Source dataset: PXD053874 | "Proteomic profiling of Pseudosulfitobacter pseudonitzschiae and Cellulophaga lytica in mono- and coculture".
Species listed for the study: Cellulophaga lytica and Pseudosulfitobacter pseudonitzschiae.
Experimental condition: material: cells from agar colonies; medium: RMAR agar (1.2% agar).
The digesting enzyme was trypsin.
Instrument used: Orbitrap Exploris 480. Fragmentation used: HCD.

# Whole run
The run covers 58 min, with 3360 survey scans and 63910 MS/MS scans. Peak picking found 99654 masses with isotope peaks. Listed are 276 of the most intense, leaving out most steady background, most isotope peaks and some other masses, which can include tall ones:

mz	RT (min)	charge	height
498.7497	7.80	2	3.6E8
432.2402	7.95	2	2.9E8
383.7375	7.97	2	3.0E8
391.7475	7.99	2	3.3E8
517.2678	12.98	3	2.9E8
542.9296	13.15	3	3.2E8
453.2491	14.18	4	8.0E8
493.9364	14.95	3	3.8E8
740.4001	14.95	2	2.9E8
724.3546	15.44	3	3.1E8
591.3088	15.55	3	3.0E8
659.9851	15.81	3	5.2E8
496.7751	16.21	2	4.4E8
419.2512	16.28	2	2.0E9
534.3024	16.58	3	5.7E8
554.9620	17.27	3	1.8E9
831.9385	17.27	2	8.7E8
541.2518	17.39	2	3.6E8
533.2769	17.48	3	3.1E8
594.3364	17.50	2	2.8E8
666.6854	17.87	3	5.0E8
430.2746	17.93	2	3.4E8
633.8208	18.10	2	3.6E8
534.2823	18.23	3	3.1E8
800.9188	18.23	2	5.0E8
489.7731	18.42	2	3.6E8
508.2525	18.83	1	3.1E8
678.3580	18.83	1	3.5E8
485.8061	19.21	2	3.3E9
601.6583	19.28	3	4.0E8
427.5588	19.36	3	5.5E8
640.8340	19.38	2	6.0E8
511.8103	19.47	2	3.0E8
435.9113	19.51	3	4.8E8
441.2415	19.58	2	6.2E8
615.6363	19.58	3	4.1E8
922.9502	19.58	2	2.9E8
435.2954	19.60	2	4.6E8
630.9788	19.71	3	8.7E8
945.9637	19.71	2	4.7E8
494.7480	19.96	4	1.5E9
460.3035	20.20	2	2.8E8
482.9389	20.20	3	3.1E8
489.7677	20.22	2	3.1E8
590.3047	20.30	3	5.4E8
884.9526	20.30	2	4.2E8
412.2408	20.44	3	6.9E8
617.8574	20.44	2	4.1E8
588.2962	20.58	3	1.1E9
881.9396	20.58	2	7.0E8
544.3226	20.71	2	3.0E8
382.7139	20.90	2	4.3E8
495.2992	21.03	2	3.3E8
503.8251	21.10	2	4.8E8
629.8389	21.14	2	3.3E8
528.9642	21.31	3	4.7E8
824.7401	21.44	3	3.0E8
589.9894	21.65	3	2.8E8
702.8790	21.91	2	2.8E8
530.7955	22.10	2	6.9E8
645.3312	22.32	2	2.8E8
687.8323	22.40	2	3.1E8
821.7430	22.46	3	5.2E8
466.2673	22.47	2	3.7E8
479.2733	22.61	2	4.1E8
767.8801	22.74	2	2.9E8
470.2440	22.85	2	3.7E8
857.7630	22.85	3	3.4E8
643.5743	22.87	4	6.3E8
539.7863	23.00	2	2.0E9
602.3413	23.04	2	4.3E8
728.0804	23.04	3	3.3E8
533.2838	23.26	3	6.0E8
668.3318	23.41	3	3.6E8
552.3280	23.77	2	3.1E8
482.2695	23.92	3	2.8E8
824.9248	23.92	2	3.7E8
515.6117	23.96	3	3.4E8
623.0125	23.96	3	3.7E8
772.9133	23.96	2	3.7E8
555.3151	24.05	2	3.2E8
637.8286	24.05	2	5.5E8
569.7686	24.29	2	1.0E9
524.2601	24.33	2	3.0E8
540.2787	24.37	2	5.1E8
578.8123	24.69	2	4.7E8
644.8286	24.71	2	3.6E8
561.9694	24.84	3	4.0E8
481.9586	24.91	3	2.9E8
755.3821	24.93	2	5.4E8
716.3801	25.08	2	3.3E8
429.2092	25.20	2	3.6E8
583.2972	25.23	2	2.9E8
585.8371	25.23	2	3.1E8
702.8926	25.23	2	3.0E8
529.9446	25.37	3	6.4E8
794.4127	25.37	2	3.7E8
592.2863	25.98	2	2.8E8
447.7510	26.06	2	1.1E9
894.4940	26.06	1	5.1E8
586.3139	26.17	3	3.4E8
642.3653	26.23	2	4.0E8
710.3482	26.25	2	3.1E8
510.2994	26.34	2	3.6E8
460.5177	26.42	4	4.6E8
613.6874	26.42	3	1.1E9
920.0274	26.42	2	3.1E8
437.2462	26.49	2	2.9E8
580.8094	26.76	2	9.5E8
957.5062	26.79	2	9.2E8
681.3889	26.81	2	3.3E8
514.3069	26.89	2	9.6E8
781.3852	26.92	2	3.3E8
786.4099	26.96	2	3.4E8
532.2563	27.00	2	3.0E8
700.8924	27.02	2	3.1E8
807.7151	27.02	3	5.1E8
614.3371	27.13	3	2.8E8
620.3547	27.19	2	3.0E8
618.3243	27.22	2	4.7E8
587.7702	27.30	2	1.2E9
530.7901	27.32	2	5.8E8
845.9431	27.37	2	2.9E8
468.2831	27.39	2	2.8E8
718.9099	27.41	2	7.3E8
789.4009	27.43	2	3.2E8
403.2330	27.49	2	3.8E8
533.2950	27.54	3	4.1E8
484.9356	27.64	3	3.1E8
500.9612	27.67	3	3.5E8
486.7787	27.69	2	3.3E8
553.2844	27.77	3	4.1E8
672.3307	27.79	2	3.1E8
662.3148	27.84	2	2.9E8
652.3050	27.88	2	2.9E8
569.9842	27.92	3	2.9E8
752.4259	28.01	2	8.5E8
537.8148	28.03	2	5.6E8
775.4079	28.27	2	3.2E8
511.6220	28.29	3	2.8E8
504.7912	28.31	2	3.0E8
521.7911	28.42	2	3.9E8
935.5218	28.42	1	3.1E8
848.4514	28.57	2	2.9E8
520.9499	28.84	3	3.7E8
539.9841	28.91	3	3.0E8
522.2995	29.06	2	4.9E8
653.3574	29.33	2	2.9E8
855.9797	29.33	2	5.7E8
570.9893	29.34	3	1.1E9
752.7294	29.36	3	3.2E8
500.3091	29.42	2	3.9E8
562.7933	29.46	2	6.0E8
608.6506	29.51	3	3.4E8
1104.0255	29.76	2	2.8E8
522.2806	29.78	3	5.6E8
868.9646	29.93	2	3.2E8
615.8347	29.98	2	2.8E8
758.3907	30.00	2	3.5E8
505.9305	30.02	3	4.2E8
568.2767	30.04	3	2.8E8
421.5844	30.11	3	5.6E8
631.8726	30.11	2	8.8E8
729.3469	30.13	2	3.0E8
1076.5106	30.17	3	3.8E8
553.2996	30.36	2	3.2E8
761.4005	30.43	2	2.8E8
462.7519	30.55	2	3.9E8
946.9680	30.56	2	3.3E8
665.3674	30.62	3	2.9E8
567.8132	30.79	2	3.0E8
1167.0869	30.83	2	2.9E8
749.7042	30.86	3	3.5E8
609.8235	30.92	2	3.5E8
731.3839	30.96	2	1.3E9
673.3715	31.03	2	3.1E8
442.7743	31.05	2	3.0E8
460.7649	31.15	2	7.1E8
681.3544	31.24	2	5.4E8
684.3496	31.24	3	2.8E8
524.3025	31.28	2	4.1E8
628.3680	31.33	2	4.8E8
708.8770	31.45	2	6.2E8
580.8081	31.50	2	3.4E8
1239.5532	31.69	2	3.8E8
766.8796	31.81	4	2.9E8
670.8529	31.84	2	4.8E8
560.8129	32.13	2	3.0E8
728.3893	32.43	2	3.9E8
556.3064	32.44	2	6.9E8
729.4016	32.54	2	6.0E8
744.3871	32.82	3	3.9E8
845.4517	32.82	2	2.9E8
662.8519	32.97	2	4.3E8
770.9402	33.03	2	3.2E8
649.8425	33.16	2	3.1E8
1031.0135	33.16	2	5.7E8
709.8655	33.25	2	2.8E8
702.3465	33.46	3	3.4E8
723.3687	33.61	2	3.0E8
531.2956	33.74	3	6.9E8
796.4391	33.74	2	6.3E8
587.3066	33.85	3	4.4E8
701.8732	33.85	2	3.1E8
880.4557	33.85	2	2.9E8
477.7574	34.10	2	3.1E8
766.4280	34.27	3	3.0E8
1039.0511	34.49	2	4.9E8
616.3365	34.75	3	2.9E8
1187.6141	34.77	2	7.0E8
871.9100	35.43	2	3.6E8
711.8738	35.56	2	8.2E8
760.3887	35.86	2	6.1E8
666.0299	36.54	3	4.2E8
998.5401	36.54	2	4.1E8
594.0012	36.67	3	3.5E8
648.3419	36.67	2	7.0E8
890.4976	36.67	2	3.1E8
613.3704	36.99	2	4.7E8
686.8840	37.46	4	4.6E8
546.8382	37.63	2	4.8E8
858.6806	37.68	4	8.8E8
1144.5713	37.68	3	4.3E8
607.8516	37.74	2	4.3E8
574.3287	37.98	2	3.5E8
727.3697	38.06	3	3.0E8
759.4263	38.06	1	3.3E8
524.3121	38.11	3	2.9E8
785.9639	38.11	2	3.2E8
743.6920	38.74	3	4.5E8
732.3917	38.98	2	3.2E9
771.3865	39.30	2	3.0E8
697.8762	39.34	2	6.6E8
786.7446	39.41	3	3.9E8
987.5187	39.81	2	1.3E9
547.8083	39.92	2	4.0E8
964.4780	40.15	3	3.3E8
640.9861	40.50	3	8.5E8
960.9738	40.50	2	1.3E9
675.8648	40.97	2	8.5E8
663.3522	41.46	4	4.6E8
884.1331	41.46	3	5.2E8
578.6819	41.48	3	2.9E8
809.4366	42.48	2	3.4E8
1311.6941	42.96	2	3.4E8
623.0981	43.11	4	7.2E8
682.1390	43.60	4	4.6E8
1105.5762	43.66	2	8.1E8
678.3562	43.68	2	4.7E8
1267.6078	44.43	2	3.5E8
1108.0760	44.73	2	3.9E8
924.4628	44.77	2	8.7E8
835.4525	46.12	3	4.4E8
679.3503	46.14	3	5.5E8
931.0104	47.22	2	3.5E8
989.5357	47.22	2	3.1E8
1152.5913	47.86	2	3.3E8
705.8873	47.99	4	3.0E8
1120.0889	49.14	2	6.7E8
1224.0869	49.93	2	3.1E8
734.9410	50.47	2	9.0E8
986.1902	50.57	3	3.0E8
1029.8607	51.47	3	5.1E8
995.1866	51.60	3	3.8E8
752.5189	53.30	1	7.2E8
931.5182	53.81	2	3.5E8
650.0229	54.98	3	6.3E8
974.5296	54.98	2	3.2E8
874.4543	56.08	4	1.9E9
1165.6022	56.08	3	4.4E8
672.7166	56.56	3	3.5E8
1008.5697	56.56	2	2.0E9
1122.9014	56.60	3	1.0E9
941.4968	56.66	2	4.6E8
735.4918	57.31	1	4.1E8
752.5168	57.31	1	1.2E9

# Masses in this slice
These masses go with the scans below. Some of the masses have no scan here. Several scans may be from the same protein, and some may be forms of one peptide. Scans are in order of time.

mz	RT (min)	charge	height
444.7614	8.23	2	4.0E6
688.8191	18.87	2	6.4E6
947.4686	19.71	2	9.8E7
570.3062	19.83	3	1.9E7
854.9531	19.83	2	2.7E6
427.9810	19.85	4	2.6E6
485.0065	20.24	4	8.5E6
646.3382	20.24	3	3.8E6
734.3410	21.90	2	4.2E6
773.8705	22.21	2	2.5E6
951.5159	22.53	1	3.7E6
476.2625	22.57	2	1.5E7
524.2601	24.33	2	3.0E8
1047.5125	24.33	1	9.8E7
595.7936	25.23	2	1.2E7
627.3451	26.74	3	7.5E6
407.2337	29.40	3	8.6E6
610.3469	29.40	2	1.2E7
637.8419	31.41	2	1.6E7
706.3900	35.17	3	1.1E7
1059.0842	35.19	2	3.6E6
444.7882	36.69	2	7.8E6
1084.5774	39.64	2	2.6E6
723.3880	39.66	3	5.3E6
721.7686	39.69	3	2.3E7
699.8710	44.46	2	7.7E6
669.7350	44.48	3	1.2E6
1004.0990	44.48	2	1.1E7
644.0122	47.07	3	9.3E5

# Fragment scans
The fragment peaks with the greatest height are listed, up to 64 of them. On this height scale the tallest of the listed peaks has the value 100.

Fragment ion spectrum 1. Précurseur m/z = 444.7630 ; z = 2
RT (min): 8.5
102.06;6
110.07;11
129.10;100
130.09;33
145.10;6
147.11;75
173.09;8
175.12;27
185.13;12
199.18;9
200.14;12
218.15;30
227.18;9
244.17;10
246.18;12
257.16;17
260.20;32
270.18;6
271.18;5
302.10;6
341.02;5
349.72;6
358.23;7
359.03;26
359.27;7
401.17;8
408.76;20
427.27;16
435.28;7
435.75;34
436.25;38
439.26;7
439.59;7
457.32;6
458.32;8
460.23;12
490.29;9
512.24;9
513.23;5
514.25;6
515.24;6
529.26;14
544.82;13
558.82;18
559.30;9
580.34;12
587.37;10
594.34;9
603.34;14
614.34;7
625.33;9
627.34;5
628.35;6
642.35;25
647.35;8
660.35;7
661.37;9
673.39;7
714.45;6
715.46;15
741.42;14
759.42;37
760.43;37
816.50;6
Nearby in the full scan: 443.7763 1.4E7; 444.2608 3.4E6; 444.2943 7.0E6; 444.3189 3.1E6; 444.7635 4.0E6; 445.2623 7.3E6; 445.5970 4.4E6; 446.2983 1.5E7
Explained peaks: y1 at 147.11, y2 at 246.18, y3 at 359.27, y6 at 673.39, y7 at 760.43, y1-H2O at 129.10, y1-NH3 at 130.09, b5-NH3 at 513.23, b6-H2O at 625.33, parent-H2O^2 at 435.75, parent-NH3^2 at 436.25, Imm-E at 102.06
Hits: {"KSAENLVK": "highly likely"}
Source protein: DNA ligase (ligA, F0RF96)

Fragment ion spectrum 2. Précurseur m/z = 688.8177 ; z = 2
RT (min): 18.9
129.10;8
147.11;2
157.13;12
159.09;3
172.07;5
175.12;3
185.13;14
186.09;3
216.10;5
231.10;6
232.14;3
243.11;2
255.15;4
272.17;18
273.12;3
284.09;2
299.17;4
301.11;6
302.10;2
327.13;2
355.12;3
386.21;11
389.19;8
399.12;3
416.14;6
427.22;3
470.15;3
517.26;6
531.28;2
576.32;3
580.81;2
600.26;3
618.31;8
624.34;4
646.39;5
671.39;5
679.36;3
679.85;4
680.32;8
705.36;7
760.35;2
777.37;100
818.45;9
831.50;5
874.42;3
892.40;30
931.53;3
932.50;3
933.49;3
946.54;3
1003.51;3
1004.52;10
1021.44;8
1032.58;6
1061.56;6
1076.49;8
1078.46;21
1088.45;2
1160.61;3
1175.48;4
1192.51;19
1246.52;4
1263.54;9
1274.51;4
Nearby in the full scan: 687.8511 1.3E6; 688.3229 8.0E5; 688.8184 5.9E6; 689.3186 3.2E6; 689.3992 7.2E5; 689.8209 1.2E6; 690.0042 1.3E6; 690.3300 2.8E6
Explained peaks: y1 at 175.12, y2 at 272.17, y3 at 386.21, y4 at 517.26, y5 at 680.32, y6 at 777.37, y6^2 at 389.19, y7 at 892.40, y8 at 1021.44, y9 at 1078.46, y10 at 1192.51, y11 at 1263.54, b2 at 185.13, b3 at 299.17, b6 at 600.26, y2-NH3 at 255.15, y6-NH3 at 760.35, y10-NH3 at 1175.48, y11-NH3 at 1246.52, a2 at 157.13, NG internal at 172.07, AN internal at 186.09, ANG internal at 243.11, GED-H2O internal at 284.09, NGE internal at 301.11, GED internal at 302.10, NGED internal at 416.14
Hits: {"IANGEDPYMNPR": "almost certain"}
Source protein: DNA ligase (ligA, F0RF96)

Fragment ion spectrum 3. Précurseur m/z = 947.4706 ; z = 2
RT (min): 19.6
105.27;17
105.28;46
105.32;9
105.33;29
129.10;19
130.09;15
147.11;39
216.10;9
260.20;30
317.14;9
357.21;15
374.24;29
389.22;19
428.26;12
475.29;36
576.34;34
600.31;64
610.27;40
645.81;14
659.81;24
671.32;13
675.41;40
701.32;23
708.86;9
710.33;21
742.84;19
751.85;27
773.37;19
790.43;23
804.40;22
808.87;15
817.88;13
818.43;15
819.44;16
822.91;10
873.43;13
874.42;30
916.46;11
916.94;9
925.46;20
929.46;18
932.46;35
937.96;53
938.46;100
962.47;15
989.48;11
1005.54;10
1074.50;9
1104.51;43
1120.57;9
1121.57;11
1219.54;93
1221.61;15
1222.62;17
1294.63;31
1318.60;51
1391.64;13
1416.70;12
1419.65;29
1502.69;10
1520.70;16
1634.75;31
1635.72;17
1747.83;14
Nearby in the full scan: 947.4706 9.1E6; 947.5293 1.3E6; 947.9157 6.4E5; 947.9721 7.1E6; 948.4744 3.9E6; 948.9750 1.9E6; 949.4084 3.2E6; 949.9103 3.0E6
Explained peaks: y1 at 147.11, y2 at 260.20, y3 at 374.24, y4 at 475.29, y5 at 576.34, y6 at 675.41, y7 at 790.43, y9 at 962.47, y12 at 1294.63, b4 at 428.26, b6 at 600.31, b8 at 804.40, b9 at 932.46, b10 at 989.48, b11 at 1104.51, b12 at 1219.54, b12^2 at 610.27, b13 at 1318.60, b13^2 at 659.81, b14 at 1419.65, b14^2 at 710.33, b15 at 1520.70, b16 at 1634.75, b16^2 at 817.88, b17 at 1747.83, b17^2 at 874.42, y1-H2O at 129.10, y1-NH3 at 130.09, y3-NH3 at 357.21, y13-H2O at 1391.64, b14-H2O^2 at 701.32, b15-H2O at 1502.69, b15-H2O^2 at 751.85, b16-H2O^2 at 808.87, parent-H2O^2 at 938.46, TN internal at 216.10, TTN internal at 317.14
Hits: {"AVTRGDGFQGDDVTTNIK": "almost certain"}
Source protein: DNA ligase (ligA, F0RF96)

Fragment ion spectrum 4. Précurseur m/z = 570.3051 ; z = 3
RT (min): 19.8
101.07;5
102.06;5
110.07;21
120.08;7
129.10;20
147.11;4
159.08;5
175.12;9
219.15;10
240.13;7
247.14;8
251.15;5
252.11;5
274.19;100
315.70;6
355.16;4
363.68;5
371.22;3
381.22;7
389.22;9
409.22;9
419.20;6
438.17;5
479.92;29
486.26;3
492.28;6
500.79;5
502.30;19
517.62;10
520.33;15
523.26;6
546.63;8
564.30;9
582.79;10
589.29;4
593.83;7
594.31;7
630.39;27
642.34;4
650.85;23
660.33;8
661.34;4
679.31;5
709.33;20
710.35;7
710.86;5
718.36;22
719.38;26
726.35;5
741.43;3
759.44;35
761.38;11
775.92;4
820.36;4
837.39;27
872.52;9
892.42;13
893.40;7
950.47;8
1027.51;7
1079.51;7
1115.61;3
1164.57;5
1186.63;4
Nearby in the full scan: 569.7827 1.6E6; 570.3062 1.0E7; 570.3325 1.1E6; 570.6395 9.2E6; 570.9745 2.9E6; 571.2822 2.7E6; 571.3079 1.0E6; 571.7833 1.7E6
Explained peaks: y1 at 175.12, y2 at 274.19, y3 at 389.22, y4 at 502.30, y5 at 630.39, y5^2 at 315.70, y6 at 759.44, y7 at 872.52, y8^2 at 500.79, y9 at 1115.61, y10 at 1186.63, y10^2 at 593.83, y11^2 at 650.85, y12^2 at 719.38, y12^3 at 479.92, y13^2 at 775.92, y13^3 at 517.62, y14^3 at 546.63, b2 at 159.08, b4 at 409.22, b5 at 523.26, b7 at 709.33, b7^2 at 355.16, b8 at 837.39, b8^2 at 419.20, b9 at 950.47, b10 at 1079.51, b13^2 at 718.36, y6-H2O at 741.43, y6-H2O^2 at 371.22, y8-NH3^2 at 492.28, y11-NH3^2 at 642.34, y12-NH3^2 at 710.86, b8-NH3 at 820.36, a4 at 381.22, parent-H2O^3 at 564.30, LH internal at 251.15, HN internal at 252.11, HNAD internal at 438.17, EKLD internal at 486.26, Imm-Q at 101.07, Imm-E at 102.06, Imm-H at 110.07
Hits: {"ASLHNADQIEKLDVR": "almost certain"}
Source protein: DNA ligase (ligA, F0RF96)
Probable second peptide in the scan: VFMTASPETR, charge 2, m/z 569.78; its peaks: b2 at 247.14, y5 at 589.29, y6 at 660.33, y7 at 761.38, y8 at 892.42

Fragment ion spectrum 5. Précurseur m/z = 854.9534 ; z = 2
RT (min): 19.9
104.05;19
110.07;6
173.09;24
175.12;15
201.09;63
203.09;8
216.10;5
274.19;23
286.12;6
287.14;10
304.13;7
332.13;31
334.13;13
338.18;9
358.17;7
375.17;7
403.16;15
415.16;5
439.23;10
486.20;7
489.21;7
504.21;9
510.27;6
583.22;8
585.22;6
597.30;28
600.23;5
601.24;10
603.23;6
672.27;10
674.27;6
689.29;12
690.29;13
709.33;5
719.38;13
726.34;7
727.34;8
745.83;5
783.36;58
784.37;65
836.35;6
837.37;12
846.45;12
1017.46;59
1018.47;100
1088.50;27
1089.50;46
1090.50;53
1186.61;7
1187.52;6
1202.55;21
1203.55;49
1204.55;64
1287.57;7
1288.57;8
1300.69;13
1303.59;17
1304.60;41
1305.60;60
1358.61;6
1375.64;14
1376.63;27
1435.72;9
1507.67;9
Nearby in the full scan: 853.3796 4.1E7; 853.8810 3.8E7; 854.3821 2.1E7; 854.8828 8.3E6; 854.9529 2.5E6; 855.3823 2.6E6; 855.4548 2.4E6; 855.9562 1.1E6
The same neutral mass as scan 4, at another charge and at about the same time. Shared peaks include scan 4's b7, y1, y2 and y12^2.
Explained peaks: y1 at 175.12, y2 at 274.19, y11 at 1300.69, y12^2 at 719.38, b7 at 709.33, b13 at 1435.72, parent-NH3^2 at 846.45, Imm-H at 110.07
Hits: {"ASLHNADQIEKLDVR": "highly likely"}
Source protein: DNA ligase (ligA, F0RF96)

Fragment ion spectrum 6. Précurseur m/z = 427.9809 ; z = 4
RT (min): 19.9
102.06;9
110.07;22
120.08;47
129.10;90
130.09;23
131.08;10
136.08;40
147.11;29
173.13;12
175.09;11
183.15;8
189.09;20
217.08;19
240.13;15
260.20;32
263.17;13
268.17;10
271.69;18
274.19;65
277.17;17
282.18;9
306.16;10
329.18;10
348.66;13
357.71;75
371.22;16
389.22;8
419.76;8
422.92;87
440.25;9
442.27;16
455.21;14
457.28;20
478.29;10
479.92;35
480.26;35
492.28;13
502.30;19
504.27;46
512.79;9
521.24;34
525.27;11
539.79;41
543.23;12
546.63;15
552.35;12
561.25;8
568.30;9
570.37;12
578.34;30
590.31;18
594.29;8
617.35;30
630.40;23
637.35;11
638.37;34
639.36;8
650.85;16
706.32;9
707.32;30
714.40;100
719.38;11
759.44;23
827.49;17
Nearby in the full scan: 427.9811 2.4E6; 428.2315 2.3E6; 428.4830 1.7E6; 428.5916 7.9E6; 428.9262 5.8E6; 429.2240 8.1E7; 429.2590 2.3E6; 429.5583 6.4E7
The same neutral mass as scan 4, at another charge and at about the same time. The peaks in common include scan 4's y2, y4, y5, y6, y11^2, y12^2, y12^3 and y14^3.
Explained peaks: y2 at 274.19, y4 at 502.30, y5 at 630.40, y6 at 759.44, y11^2 at 650.85, y12^2 at 719.38, y12^3 at 479.92, y14^3 at 546.63, y8-NH3^2 at 492.28, a2 at 131.08, Imm-E at 102.06, Imm-H at 110.07
Hits: {"ASLHNADQIEKLDVR": "almost certain"}
Source protein: DNA ligase (ligA, F0RF96)
Probable second peptide in the scan: KAEKLPLDELK, charge 3, m/z 428.59; its peaks: y1 at 147.11, y2 at 260.20, b3 at 329.18, b4 at 457.28, y4 at 504.27, b5 at 570.37, y5 at 617.35, y6 at 714.40, y7 at 827.49

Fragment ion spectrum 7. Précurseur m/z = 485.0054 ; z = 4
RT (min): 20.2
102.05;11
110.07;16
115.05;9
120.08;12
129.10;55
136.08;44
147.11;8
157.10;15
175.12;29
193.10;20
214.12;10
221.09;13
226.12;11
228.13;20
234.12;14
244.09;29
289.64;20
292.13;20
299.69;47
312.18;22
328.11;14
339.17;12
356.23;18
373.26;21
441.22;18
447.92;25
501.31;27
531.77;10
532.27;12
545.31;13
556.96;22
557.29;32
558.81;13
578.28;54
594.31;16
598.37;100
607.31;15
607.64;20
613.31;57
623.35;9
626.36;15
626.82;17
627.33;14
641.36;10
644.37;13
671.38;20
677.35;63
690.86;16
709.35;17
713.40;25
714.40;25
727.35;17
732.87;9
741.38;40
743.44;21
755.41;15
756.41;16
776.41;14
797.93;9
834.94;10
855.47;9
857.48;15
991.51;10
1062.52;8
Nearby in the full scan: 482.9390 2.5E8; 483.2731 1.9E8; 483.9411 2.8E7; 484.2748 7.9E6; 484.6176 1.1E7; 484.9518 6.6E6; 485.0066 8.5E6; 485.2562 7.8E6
Explained peaks: y1 at 175.12, y2 at 312.18, y3 at 441.22, y4 at 578.28, y4^2 at 289.64, y5 at 677.35, y6 at 776.41, y8 at 991.51, y10^2 at 626.82, y11^2 at 690.86, y12^2 at 741.38, y13^2 at 797.93, y15^3 at 594.31, y16^3 at 613.31, b2 at 157.10, b3 at 214.12, b6 at 557.29, y12-NH3^2 at 732.87, a2 at 129.10, GGE internal at 244.09, Imm-E at 102.05, Imm-H at 110.07, Imm-F at 120.08
Hits: {"VGGEITKNFNTVVHEHR": "almost certain"}
Source protein: DNA ligase (ligA, F0RF96)
Probable second peptide in the scan: VNKINGIDPQVVR, charge 3, m/z 484.62; its peaks: y3 at 373.26, y4 at 501.31, y5 at 598.37, b6 at 626.36, y6 at 713.40

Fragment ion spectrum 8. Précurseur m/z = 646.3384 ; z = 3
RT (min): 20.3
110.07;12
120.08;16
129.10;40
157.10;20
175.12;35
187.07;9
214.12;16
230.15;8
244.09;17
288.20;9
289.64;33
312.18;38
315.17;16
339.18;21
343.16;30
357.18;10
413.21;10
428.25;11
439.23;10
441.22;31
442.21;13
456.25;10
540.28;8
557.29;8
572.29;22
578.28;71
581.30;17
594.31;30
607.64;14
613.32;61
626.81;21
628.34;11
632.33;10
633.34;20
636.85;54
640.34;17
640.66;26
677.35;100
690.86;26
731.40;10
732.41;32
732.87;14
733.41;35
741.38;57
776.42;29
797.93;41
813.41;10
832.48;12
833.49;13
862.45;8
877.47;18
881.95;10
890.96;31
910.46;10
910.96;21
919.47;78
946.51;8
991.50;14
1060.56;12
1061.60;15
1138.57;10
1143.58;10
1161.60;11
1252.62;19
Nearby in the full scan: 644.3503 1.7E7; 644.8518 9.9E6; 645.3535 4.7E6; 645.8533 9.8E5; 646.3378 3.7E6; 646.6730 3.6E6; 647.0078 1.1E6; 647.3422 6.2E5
Same neutral mass as scan 7, in a different charge state and at about the same time. Shared peaks include that scan's y6, y8, y10^2, y11^2, y12^2, y13^2, y15^3 and y16^3.
Explained peaks: y1 at 175.12, y2 at 312.18, y3 at 441.22, y4 at 578.28, y4^2 at 289.64, y5 at 677.35, y5^2 at 339.18, y6 at 776.42, y7 at 877.47, y7^2 at 439.23, y8 at 991.50, y9 at 1138.57, y10 at 1252.62, y10^2 at 626.81, y11^2 at 690.86, y12^2 at 741.38, y13^2 at 797.93, y14^2 at 862.45, y15^2 at 890.96, y15^3 at 594.31, y16^2 at 919.47, y16^3 at 613.32, b2 at 157.10, b3 at 214.12, b4 at 343.16, b5 at 456.25, b6 at 557.29, b9 at 946.51, b11 at 1161.60, b11^2 at 581.30, b15^2 at 813.41, b16^2 at 881.95, y12-NH3^2 at 732.87, y16-H2O^2 at 910.46, y16-NH3^2 at 910.96, b11-H2O at 1143.58, b11-H2O^2 at 572.29, a2 at 129.10, a4 at 315.17, a5 at 428.25, parent-H2O^3 at 640.34, parent-NH3^3 at 640.66, GE internal at 187.07, TK internal at 230.15, GGE internal at 244.09, GGEI internal at 357.18, Imm-H at 110.07, Imm-F at 120.08
Hits: {"VGGEITKNFNTVVHEHR": "almost certain"}
Source protein: DNA ligase (ligA, F0RF96)

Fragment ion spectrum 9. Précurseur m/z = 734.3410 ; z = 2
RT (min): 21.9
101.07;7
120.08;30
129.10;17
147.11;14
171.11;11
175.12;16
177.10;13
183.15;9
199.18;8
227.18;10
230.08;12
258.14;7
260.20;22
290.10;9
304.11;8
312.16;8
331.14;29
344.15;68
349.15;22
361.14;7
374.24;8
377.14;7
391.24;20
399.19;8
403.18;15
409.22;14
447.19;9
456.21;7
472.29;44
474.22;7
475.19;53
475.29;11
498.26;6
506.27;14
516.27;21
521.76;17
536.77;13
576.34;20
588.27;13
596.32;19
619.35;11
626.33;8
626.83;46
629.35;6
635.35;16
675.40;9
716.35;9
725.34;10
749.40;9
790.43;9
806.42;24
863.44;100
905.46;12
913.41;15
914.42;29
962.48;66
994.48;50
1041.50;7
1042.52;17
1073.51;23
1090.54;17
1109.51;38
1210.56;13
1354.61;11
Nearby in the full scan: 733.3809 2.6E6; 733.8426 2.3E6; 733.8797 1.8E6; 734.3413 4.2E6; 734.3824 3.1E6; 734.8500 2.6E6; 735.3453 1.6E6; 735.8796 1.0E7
Explained peaks: y1 at 147.11, y2 at 260.20, y3 at 374.24, y4 at 475.29, y5 at 576.34, y6 at 675.40, y7 at 790.43, y8 at 905.46, y9 at 962.48, y10 at 1090.54, b3 at 230.08, b4 at 377.14, y1-H2O at 129.10, y10-NH3 at 1073.51, y10-H2O^2 at 536.77, a4 at 349.15, Imm-Q at 101.07, Imm-F at 120.08
Hits: {"GDGFQGDDVTTNIK as its M+1 isotope": "highly likely"}
Source protein: DNA ligase (ligA, F0RF96)

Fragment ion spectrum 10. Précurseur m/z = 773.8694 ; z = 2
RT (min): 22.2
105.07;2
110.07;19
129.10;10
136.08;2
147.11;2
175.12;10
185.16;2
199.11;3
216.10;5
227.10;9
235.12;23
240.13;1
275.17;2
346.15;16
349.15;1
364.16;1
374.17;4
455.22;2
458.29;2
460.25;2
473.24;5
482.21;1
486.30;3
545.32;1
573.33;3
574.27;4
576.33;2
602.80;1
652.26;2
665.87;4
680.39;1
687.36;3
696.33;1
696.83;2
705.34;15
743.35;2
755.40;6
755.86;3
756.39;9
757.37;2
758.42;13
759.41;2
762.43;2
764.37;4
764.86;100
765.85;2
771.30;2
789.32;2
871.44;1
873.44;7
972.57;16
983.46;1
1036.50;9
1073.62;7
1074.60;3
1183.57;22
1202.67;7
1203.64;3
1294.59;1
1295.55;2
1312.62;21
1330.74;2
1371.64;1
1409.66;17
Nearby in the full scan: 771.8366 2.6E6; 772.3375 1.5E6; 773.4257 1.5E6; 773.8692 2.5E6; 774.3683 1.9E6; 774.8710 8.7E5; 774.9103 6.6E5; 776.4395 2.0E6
Explained peaks: y1 at 175.12, y4 at 486.30, y5 at 573.33, y6 at 687.36, y7 at 758.42, y8 at 873.44, y9 at 1036.50, y10 at 1183.57, y11 at 1312.62, y12 at 1409.66, y12^2 at 705.34, b2 at 235.12, b3 at 364.16, b6 at 789.32, y11-H2O at 1294.59, y12-H2O^2 at 696.33, y12-NH3^2 at 696.83, b3-H2O at 346.15, b6-H2O at 771.30, parent-H2O^2 at 764.86, PT internal at 199.11, PE internal at 227.10, PEF internal at 374.17, PEFYD internal at 652.26, Imm-H at 110.07, Imm-Y at 136.08
Hits: {"HPEFYDANSPTLR": "almost certain"}
Source protein: DNA ligase (ligA, F0RF96)
Probable second peptide in the scan: SQKETPLSVTSLGAK, charge 2, m/z 773.43; its peaks: y1 at 147.11, b2 at 216.10, y3 at 275.17, b4 at 473.24, y6 at 576.33, y10 at 972.57, y11 at 1073.62

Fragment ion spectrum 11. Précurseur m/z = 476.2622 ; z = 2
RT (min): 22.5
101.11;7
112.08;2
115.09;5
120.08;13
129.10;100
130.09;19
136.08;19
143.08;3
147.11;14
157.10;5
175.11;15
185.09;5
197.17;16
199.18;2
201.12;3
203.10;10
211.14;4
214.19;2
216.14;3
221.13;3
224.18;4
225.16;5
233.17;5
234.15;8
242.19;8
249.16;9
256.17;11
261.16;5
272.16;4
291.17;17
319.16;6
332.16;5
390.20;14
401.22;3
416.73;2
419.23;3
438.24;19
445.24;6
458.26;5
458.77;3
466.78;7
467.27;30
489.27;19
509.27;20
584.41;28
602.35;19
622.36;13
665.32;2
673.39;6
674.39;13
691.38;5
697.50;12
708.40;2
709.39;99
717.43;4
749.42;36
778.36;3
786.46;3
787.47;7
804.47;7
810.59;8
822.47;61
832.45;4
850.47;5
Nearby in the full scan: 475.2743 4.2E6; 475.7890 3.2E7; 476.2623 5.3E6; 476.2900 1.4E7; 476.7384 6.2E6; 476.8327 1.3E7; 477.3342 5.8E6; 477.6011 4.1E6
Explained peaks: y1 at 147.11, y3 at 319.16, y4 at 390.20, y5 at 489.27, y6 at 602.35, y7 at 749.42, y8 at 850.47, b2 at 203.10, y1-H2O at 129.10, y1-NH3 at 130.09, y8-H2O at 832.45, y8-H2O^2 at 416.73, b2-H2O at 185.09, b3-H2O at 332.16, b4-H2O at 445.24, a2 at 175.11, Imm-K at 101.11, Imm-F at 120.08
Hits: {"TTFLVAGDK": "almost certain"}
Source protein: DNA ligase (ligA, F0RF96)
Probable second peptide in the scan: KLSLAFGSK, charge 2, m/z 475.79; its peaks: y2 at 234.15, b2 at 242.19, y3 at 291.17, y4 at 438.24, y5 at 509.27, y6 at 622.36, y7 at 709.39, b7 at 717.43, b8 at 804.47, y8 at 822.47

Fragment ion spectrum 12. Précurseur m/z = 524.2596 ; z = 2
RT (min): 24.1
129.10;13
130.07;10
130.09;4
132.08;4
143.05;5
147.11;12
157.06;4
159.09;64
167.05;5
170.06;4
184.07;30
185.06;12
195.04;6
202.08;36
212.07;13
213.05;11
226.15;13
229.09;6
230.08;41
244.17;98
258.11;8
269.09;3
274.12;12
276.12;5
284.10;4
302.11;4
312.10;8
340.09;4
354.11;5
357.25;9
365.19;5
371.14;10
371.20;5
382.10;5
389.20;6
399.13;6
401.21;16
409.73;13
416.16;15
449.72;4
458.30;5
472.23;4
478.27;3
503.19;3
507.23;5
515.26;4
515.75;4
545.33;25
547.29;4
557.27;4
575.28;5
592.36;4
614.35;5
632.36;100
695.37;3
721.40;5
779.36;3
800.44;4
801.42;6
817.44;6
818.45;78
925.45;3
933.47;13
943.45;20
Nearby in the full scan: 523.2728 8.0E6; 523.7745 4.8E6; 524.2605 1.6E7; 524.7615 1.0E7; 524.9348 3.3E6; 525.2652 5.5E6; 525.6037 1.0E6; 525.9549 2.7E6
Explained peaks: y1 at 147.11, y2 at 244.17, y3 at 357.25, y4 at 458.30, y5 at 545.33, y6 at 632.36, y7 at 818.45, y7^2 at 409.73, y8 at 933.47, b2 at 230.08, b3 at 416.16, b4 at 503.19, y1-H2O at 129.10, y1-NH3 at 130.09, y2-H2O at 226.15, y6-H2O at 614.35, y7-H2O at 800.44, y7-NH3 at 801.42, y7-NH3^2 at 401.21, b2-H2O at 212.07, b2-NH3 at 213.05, b3-NH3 at 399.13, a2 at 202.08, parent-H2O^2 at 515.26, parent-NH3^2 at 515.75, SST-H2O internal at 258.11, WS internal at 274.12, SST internal at 276.12, DW internal at 302.11, SSTL internal at 389.20, Imm-W at 159.09
Hits: {"NDWSSTLPK": "almost certain"}
Source protein: TonB-dependent receptor plug (Celly_2997, F0RCT2)

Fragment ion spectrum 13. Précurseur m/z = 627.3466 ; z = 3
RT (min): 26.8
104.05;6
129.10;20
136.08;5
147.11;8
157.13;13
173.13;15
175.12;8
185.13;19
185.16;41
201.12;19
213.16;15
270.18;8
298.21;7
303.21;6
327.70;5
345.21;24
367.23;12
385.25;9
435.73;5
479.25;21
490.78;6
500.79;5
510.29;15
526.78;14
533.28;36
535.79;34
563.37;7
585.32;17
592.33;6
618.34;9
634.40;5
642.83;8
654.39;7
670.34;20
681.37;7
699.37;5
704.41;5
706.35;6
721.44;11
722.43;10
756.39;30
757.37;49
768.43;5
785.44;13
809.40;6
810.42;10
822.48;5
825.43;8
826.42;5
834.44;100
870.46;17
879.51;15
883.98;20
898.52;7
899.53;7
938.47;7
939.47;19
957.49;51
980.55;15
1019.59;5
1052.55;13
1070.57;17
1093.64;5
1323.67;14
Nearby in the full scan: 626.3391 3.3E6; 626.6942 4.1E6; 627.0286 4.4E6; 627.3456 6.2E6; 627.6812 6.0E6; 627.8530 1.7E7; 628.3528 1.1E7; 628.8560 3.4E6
Explained peaks: y1 at 147.11, y3 at 345.21, y10^2 at 585.32, y11^2 at 642.83, y12^2 at 699.37, y13^2 at 756.39, y15^2 at 834.44, y16^2 at 883.98, b2 at 213.16, b3 at 270.18, y1-H2O at 129.10, y15-H2O^2 at 825.43, a2 at 185.16
Hits: {"IVGVNLDLRPQNSEPTK": "almost certain"}
Source protein: DNA ligase (ligA, F0RF96)
Probable second peptide in the scan: ALISISHPNFR, charge 2, m/z 627.85; its peaks: y1 at 175.12, b2 at 185.13, b3 at 298.21, b4 at 385.25, y4 at 533.28, y5 at 670.34, y6 at 757.37, y7 at 870.46, y8 at 957.49, y9 at 1070.57

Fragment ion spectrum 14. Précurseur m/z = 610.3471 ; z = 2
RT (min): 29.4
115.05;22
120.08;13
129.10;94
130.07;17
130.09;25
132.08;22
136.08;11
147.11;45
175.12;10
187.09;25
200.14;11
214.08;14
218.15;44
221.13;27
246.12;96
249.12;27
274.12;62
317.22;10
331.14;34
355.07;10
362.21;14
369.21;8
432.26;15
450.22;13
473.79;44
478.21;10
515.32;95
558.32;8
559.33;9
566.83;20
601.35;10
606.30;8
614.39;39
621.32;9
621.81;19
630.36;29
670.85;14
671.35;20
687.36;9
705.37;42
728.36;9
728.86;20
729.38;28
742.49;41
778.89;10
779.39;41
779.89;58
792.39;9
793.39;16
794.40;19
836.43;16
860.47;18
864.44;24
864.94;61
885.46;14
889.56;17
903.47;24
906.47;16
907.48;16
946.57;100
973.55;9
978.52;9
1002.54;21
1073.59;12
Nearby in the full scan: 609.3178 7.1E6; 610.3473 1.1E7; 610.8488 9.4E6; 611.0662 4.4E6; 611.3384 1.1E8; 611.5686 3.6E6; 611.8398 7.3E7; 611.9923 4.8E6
Explained peaks: y1 at 147.11, y2 at 218.15, y3 at 317.22, y5 at 515.32, y6 at 614.39, y7 at 742.49, y8 at 889.56, y9 at 946.57, y9^2 at 473.79, y10^2 at 566.83, b2 at 274.12, b3 at 331.14, b4 at 478.21, b5 at 606.30, b6 at 705.37, b8 at 903.47, b9 at 1002.54, b10 at 1073.59, y1-H2O at 129.10, y1-NH3 at 130.09, y2-H2O at 200.14, y10-NH3^2 at 558.32, b6-H2O at 687.36, b8-H2O at 885.46, a2 at 246.12, a4 at 450.22, PTVA internal at 369.21, GFKV internal at 432.26, Imm-F at 120.08
Hits: {"SWGFKVPTVAK": "almost certain"}
Source protein: DNA ligase (ligA, F0RF96)
Probable second peptide in the scan: TFLMVAGGAVQK, charge 2, m/z 611.34; its peaks: b2 at 249.12, b3 at 362.21, y7 at 630.36, y9 at 860.47, y10 at 973.55

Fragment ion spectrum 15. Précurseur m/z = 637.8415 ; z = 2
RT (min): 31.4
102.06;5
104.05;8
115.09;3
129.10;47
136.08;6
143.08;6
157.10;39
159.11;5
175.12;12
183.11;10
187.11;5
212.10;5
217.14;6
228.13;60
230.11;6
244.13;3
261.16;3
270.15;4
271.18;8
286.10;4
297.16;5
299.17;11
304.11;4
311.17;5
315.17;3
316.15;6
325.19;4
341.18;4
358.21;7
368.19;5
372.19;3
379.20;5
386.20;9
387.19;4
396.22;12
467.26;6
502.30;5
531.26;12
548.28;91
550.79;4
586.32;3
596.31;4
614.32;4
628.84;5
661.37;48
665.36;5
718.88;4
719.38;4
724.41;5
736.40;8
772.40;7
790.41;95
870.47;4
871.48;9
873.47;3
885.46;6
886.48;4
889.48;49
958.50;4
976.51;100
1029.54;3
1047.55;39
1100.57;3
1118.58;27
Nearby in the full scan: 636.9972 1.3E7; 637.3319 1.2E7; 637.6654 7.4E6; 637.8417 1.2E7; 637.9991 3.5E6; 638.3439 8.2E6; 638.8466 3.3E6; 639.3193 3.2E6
Explained peaks: y1 at 175.12, y4 at 548.28, y5 at 661.37, y6 at 790.41, y7 at 889.48, y8 at 976.51, y9 at 1047.55, y10 at 1118.58, b2 at 157.10, b3 at 228.13, b4 at 299.17, b5 at 386.20, b7 at 614.32, y4-NH3 at 531.26, y6-H2O at 772.40, y6-NH3^2 at 387.19, y7-H2O at 871.48, y8-H2O at 958.50, y9-H2O at 1029.54, y10-H2O^2 at 550.79, b5-H2O at 368.19, b6-H2O at 467.26, b7-H2O at 596.31, a2 at 129.10, a4 at 271.18, a5 at 358.21, a7 at 586.32, parent-H2O^2 at 628.84, AA-CO internal at 115.09, AA internal at 143.08, SV-CO internal at 159.11, SV internal at 187.11, AAS-H2O internal at 212.10, AAS internal at 230.11, SVE internal at 316.15, Imm-E at 102.06
Hits: {"GVAASVEIPFER": "almost certain"}
Source protein: DNA ligase (ligA, F0RF96)

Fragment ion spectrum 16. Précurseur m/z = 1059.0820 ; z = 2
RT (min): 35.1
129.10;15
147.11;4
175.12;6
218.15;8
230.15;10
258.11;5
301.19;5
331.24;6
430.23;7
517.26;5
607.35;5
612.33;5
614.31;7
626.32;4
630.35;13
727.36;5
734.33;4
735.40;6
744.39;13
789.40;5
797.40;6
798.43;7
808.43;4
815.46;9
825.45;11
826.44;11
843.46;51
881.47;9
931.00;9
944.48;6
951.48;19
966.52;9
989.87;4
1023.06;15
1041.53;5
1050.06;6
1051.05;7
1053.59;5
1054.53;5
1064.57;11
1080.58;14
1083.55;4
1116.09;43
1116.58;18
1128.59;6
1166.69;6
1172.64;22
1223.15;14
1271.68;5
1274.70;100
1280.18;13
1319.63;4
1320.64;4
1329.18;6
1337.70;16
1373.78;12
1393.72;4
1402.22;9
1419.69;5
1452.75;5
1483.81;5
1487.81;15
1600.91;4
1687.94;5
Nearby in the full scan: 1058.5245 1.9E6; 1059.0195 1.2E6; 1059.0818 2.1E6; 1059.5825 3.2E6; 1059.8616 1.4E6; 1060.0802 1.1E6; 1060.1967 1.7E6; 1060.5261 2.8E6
Explained peaks: y1 at 147.11, y2 at 218.15, y3 at 331.24, y5 at 607.35, y6 at 735.40, y8 at 951.48, y9 at 1064.57, y11 at 1274.70, y12 at 1373.78, y13 at 1487.81, y14 at 1600.91, y15 at 1687.94, b2 at 230.15, b3 at 301.19, b4 at 430.23, b5 at 517.26, b6 at 630.35, b7 at 744.39, b8 at 843.46, b10 at 1053.59, b11 at 1166.69, y1-H2O at 129.10, b6-H2O at 612.33, b7-NH3 at 727.36, b8-H2O at 825.45, b8-NH3 at 826.44, a8 at 815.46, parent-H2O^2 at 1050.06, EQ internal at 258.11
Hits: {"TKAESLNVPIISEQEFLAK": "almost certain"}
Source protein: DNA ligase (ligA, F0RF96)

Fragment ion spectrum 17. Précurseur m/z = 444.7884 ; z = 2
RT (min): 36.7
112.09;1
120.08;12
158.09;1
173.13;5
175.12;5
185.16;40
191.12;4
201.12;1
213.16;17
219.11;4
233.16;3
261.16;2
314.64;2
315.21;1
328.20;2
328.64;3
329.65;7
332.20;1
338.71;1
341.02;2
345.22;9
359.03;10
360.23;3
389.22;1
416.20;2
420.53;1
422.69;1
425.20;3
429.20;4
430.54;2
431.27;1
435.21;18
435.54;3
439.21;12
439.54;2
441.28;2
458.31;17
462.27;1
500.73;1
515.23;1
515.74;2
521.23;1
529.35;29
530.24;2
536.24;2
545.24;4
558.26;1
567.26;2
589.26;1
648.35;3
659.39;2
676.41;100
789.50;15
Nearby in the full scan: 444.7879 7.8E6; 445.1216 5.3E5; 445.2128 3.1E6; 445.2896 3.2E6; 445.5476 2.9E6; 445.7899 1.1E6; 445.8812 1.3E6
Explained peaks: y1 at 175.12, y3 at 345.22, y4 at 458.31, y5 at 529.35, y6 at 676.41, y6^2 at 338.71, y7 at 789.50, b2 at 213.16, b3 at 360.23, b4 at 431.27, y1-NH3 at 158.09, y3-NH3 at 328.20, y4-NH3 at 441.28, y6-NH3 at 659.39, a2 at 185.16, FA-CO internal at 191.12, FA internal at 219.11, LF-CO internal at 233.16, LF internal at 261.16, LFA internal at 332.20, FALG internal at 389.22, Imm-R-NH3 at 112.09, Imm-F at 120.08
Hits: {"VLFALGIR": "almost certain"}
Source protein: DNA ligase (ligA, F0RF96)

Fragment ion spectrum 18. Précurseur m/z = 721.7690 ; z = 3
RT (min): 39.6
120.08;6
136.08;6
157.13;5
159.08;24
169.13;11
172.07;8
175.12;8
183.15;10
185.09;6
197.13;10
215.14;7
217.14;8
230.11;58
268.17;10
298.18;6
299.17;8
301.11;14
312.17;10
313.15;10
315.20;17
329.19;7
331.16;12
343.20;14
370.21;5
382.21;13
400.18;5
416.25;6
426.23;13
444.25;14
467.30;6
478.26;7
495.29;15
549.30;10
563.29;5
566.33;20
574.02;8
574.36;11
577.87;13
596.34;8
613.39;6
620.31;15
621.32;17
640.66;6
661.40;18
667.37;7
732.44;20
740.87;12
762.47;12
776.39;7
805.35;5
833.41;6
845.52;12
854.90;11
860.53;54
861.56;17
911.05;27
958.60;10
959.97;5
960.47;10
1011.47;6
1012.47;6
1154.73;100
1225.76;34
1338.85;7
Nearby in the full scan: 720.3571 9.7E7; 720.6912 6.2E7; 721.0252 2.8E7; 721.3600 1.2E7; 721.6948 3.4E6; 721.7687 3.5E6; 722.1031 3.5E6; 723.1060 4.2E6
Explained peaks: y1 at 175.12, y6 at 661.40, y7 at 732.44, y8 at 845.52, y9 at 958.60, y11 at 1154.73, y11^2 at 577.87, y12 at 1225.76, y12^2 at 613.39, y13 at 1338.85, y15^2 at 762.47, y17^2 at 860.53, y18^2 at 911.05, b2 at 159.08, b3 at 230.11, b4 at 343.20, b5 at 444.25, b5-H2O at 426.23, a4 at 315.20, a5 at 416.25, PV-CO internal at 169.13, PV internal at 197.13, IT internal at 215.14, PVA internal at 268.17, TPV internal at 298.18, ANL internal at 299.17, AGTT internal at 331.16, ANLA internal at 370.21, PVAN internal at 382.21, PVANL internal at 495.29, PVANLA internal at 566.33
Hits: {"TGAITPVANLAPVLLAGTTVKR": "almost certain"}
Source protein: DNA ligase (ligA, F0RF96)

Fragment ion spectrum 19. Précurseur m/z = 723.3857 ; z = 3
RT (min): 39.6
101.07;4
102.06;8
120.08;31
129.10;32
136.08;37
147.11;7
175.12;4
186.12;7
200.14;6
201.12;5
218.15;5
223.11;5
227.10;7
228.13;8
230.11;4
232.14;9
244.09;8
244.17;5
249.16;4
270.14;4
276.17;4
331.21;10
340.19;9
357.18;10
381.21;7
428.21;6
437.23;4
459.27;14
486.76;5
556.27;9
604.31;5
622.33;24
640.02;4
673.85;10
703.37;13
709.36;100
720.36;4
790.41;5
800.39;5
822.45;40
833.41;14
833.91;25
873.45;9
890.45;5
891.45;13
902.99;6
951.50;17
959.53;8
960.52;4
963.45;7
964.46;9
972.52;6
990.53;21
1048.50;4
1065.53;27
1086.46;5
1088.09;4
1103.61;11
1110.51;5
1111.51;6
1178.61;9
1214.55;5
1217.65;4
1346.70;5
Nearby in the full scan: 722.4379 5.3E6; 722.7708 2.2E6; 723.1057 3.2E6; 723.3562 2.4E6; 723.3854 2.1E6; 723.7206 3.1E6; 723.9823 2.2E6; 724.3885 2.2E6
Explained peaks: y1 at 175.12, y2 at 232.14, y3 at 331.21, y4 at 459.27, y5 at 622.33, y6 at 709.36, y7 at 822.45, y8 at 951.50, y9 at 1065.53, y10 at 1178.61, b2 at 276.17, b5 at 604.31, b6 at 703.37, b7 at 790.41, b8 at 891.45, b9 at 990.53, b10 at 1103.61, b11 at 1217.65, b12 at 1346.70, b12^2 at 673.85, y9-NH3 at 1048.50, b4-NH3^2 at 230.11, b8-H2O at 873.45, b8-H2O^2 at 437.23, b9-H2O at 972.52, b9-H2O^2 at 486.76, KA internal at 200.14, TV internal at 201.12, QV internal at 228.13, NE internal at 244.09, EQV internal at 357.18, AEQV internal at 428.21, Imm-Q at 101.07, Imm-E at 102.06, Imm-F at 120.08, Imm-Y at 136.08
Hits: {"FKAEQVSTVLNEISYQVGR": "almost certain"}
Source protein: DNA ligase (ligA, F0RF96)

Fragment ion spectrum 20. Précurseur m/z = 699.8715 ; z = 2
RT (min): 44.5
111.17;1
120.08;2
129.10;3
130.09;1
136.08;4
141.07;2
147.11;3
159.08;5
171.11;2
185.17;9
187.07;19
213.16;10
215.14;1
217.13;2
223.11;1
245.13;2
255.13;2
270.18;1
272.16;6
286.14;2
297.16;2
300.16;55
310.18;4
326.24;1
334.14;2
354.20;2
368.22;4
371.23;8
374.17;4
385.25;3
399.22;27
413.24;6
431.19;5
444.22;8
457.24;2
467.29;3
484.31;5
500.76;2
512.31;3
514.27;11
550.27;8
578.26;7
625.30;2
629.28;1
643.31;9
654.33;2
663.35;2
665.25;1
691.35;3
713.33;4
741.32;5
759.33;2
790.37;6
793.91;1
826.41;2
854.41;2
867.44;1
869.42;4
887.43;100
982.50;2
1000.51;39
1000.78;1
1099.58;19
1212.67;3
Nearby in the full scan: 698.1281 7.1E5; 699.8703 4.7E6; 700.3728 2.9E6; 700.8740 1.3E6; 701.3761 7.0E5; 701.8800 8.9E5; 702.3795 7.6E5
Explained peaks: y1 at 147.11, y2 at 310.18, y3 at 457.24, y4 at 514.27, y5 at 643.31, y6 at 790.37, y7 at 887.43, y7^2 at 444.22, y8 at 1000.51, y8^2 at 500.76, y9 at 1099.58, y10 at 1212.67, b2 at 187.07, b3 at 300.16, b4 at 399.22, b5 at 512.31, y1-H2O at 129.10, y1-NH3 at 130.09, y5-H2O at 625.30, y7-H2O at 869.42, y8-H2O at 982.50, a2 at 159.08, a3 at 272.16, a4 at 371.23, a5 at 484.31, IV-CO internal at 185.17, IV internal at 213.16, PF-CO internal at 217.13, PF internal at 245.13, IVL internal at 326.24, FEG internal at 334.14, PFE internal at 374.17, PFEG internal at 431.19, PFEGF internal at 578.26, PFEGFY internal at 741.32, Imm-F at 120.08, Imm-Y at 136.08
Hits: {"GEIVLPFEGFYK": "almost certain"}
Source protein: DNA ligase (ligA, F0RF96)

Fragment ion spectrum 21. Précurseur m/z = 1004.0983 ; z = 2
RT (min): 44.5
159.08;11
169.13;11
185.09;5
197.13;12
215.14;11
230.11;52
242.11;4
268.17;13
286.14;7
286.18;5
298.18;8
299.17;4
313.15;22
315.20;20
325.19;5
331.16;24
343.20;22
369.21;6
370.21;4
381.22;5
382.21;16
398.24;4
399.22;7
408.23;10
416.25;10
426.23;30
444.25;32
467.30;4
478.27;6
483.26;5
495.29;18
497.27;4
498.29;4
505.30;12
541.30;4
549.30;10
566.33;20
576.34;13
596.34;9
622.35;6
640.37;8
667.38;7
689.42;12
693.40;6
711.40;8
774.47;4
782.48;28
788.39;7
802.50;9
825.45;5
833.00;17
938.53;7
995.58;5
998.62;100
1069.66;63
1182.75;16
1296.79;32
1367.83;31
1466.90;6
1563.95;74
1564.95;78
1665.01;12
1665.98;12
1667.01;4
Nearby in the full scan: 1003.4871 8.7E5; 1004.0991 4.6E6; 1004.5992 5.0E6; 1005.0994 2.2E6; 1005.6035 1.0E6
Compared with scan 18, this peptide measures about 156.10 Da lighter. Shared peaks include scan 18's b2, b3, b4 and b5. Moved by the same mass: that scan's y6 to 505.30 (y5 here), y7 to 576.34 (y6 here), y8 to 689.42 (y7 here), y9 to 802.50 (y8 here), y11 to 998.62 (y10 here).
Explained peaks: y5 at 505.30, y6 at 576.34, y7 at 689.42, y8 at 802.50, y10 at 998.62, y11 at 1069.66, y12 at 1182.75, y13 at 1296.79, y14 at 1367.83, y15 at 1466.90, y16 at 1563.95, y16^2 at 782.48, y17 at 1665.01, y17^2 at 833.00, b2 at 159.08, b3 at 230.11, b4 at 343.20, b5 at 444.25, b6 at 541.30, b7 at 640.37, b8 at 711.40, b9 at 825.45, b10 at 938.53, b4-H2O at 325.19, b5-H2O at 426.23, b7-H2O at 622.35, b8-H2O at 693.40, a4 at 315.20, a5 at 416.25, parent-NH3^2 at 995.58, PV-CO internal at 169.13, PV internal at 197.13, IT internal at 215.14, PVA internal at 268.17, AIT internal at 286.18, TPV internal at 298.18, ANL internal at 299.17, AGTT internal at 331.16, TPVA internal at 369.21, ANLA internal at 370.21, PVAN internal at 382.21, VANL internal at 398.24, PVANL internal at 495.29, PVANLA internal at 566.33, y16+i at 1564.95
Hits: {"TGAITPVANLAPVLLAGTTVK": "almost certain"}
Source protein: DNA ligase (ligA, F0RF96)

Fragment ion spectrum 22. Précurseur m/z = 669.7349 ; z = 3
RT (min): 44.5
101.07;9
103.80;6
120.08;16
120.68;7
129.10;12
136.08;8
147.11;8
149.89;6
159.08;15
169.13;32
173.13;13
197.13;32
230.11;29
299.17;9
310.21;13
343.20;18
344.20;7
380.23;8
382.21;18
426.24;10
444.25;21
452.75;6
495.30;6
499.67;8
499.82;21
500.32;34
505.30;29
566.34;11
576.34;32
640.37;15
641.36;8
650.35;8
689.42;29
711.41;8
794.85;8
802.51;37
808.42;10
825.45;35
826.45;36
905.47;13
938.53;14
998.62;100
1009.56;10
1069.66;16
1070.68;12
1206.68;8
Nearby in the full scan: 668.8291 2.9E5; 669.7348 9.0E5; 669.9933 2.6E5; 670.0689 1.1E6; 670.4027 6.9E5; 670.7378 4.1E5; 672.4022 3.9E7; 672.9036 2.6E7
Same neutral mass as scan 21, at another charge and at about the same time. Shared peaks include that scan's b9, b10, y5, y6, y7, y8, y10 and y11.
Explained peaks: y1 at 147.11, y5 at 505.30, y6 at 576.34, y7 at 689.42, y8 at 802.51, y10 at 998.62, y10^2 at 499.82, y11 at 1069.66, b2 at 159.08, b3 at 230.11, b4 at 343.20, b5 at 444.25, b7 at 640.37, b8 at 711.41, b9 at 825.45, b10 at 938.53, b11 at 1009.56, y1-H2O at 129.10, b5-H2O at 426.24, b9-NH3 at 808.42, PV-CO internal at 169.13, PV internal at 197.13, ANL internal at 299.17, PVL internal at 310.21, PVAN internal at 382.21, b9+i at 826.45
Hits: {"TGAITPVANLAPVLLAGTTVK": "almost certain"}
Source protein: DNA ligase (ligA, F0RF96)

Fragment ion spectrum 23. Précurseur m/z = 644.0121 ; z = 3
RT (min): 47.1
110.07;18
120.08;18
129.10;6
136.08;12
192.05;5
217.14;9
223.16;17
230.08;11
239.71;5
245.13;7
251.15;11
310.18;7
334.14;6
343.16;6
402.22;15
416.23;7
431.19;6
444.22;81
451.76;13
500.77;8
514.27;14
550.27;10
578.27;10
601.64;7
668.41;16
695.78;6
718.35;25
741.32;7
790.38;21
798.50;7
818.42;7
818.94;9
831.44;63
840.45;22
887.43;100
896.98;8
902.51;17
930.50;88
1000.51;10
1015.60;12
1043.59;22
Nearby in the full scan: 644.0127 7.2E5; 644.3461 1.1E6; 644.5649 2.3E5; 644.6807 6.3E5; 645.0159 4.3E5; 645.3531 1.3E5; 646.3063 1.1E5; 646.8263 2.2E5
Against scan 20, the neutral mass is about 531.29 Da heavier. Recurring here: scan 20's y2, y4, y6, y7, y7^2, y8 and y8^2. Moved by the same mass: that scan's b2 to 718.35 (b6 here), b3 to 831.44 (b7 here), b4 to 930.50 (b8 here), b5 to 1043.59 (b9 here).
Explained peaks: y2 at 310.18, y4 at 514.27, y6 at 790.38, y7 at 887.43, y7^2 at 444.22, y8 at 1000.51, y8^2 at 500.77, b6 at 718.35, b7 at 831.44, b7^2 at 416.23, b8 at 930.50, b9 at 1043.59, y1-H2O at 129.10, a8 at 902.51, FEG internal at 334.14, PFEG internal at 431.19, PFEGF internal at 578.27, Imm-F at 120.08, Imm-Y at 136.08
Hits: {"FDIRGEIVLPFEGFYK": "highly likely"}
Source protein: DNA ligase (ligA, F0RF96)

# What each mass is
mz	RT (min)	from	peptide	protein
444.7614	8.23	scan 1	KSAENLVK	ligA
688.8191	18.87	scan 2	IANGEDPYMNPR	ligA
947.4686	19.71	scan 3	AVTRGDGFQGDDVTTNIK	ligA
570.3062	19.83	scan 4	ASLHNADQIEKLDVR	ligA
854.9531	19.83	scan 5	ASLHNADQIEKLDVR	ligA
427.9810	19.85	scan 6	ASLHNADQIEKLDVR	ligA
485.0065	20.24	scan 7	VGGEITKNFNTVVHEHR	ligA
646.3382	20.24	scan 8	VGGEITKNFNTVVHEHR	ligA
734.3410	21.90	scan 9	GDGFQGDDVTTNIK as its M+1 isotope	ligA
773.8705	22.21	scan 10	HPEFYDANSPTLR	ligA
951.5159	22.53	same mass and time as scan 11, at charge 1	TTFLVAGDK	ligA
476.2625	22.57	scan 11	TTFLVAGDK	ligA
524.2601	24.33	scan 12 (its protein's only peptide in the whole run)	NDWSSTLPK	TonB-dependent receptor plug (F0RCT2) (rests on one peptide)
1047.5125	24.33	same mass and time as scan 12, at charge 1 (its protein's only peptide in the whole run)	NDWSSTLPK	TonB-dependent receptor plug (F0RCT2) (rests on one peptide)
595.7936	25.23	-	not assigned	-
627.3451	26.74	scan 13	IVGVNLDLRPQNSEPTK	ligA
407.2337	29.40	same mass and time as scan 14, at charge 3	SWGFKVPTVAK	ligA
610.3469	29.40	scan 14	SWGFKVPTVAK	ligA
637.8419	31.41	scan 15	GVAASVEIPFER	ligA
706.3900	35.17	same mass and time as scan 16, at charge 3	TKAESLNVPIISEQEFLAK	ligA
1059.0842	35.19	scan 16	TKAESLNVPIISEQEFLAK	ligA
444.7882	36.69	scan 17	VLFALGIR	ligA
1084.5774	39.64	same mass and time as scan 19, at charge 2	FKAEQVSTVLNEISYQVGR	ligA
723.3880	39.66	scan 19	FKAEQVSTVLNEISYQVGR	ligA
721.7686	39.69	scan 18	TGAITPVANLAPVLLAGTTVKR	ligA
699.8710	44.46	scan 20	GEIVLPFEGFYK	ligA
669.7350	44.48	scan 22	TGAITPVANLAPVLLAGTTVK	ligA
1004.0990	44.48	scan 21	TGAITPVANLAPVLLAGTTVK	ligA
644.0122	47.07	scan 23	FDIRGEIVLPFEGFYK	ligA

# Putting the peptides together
- Scans 1, 2, 3, 4, 5, 6, 7, 8, 9, 10, 11, 13, 14, 15, 16, 17, 18, 19, 20, 21, 22 and 23: 18 peptides of DNA ligase (ligA, F0RF96). These scans cover residues 48-77, 131-148, 165-180, 186-197, 243-253, 310-365, 382-398, 486-513, 629-637 and 644-662 of its 664 residues.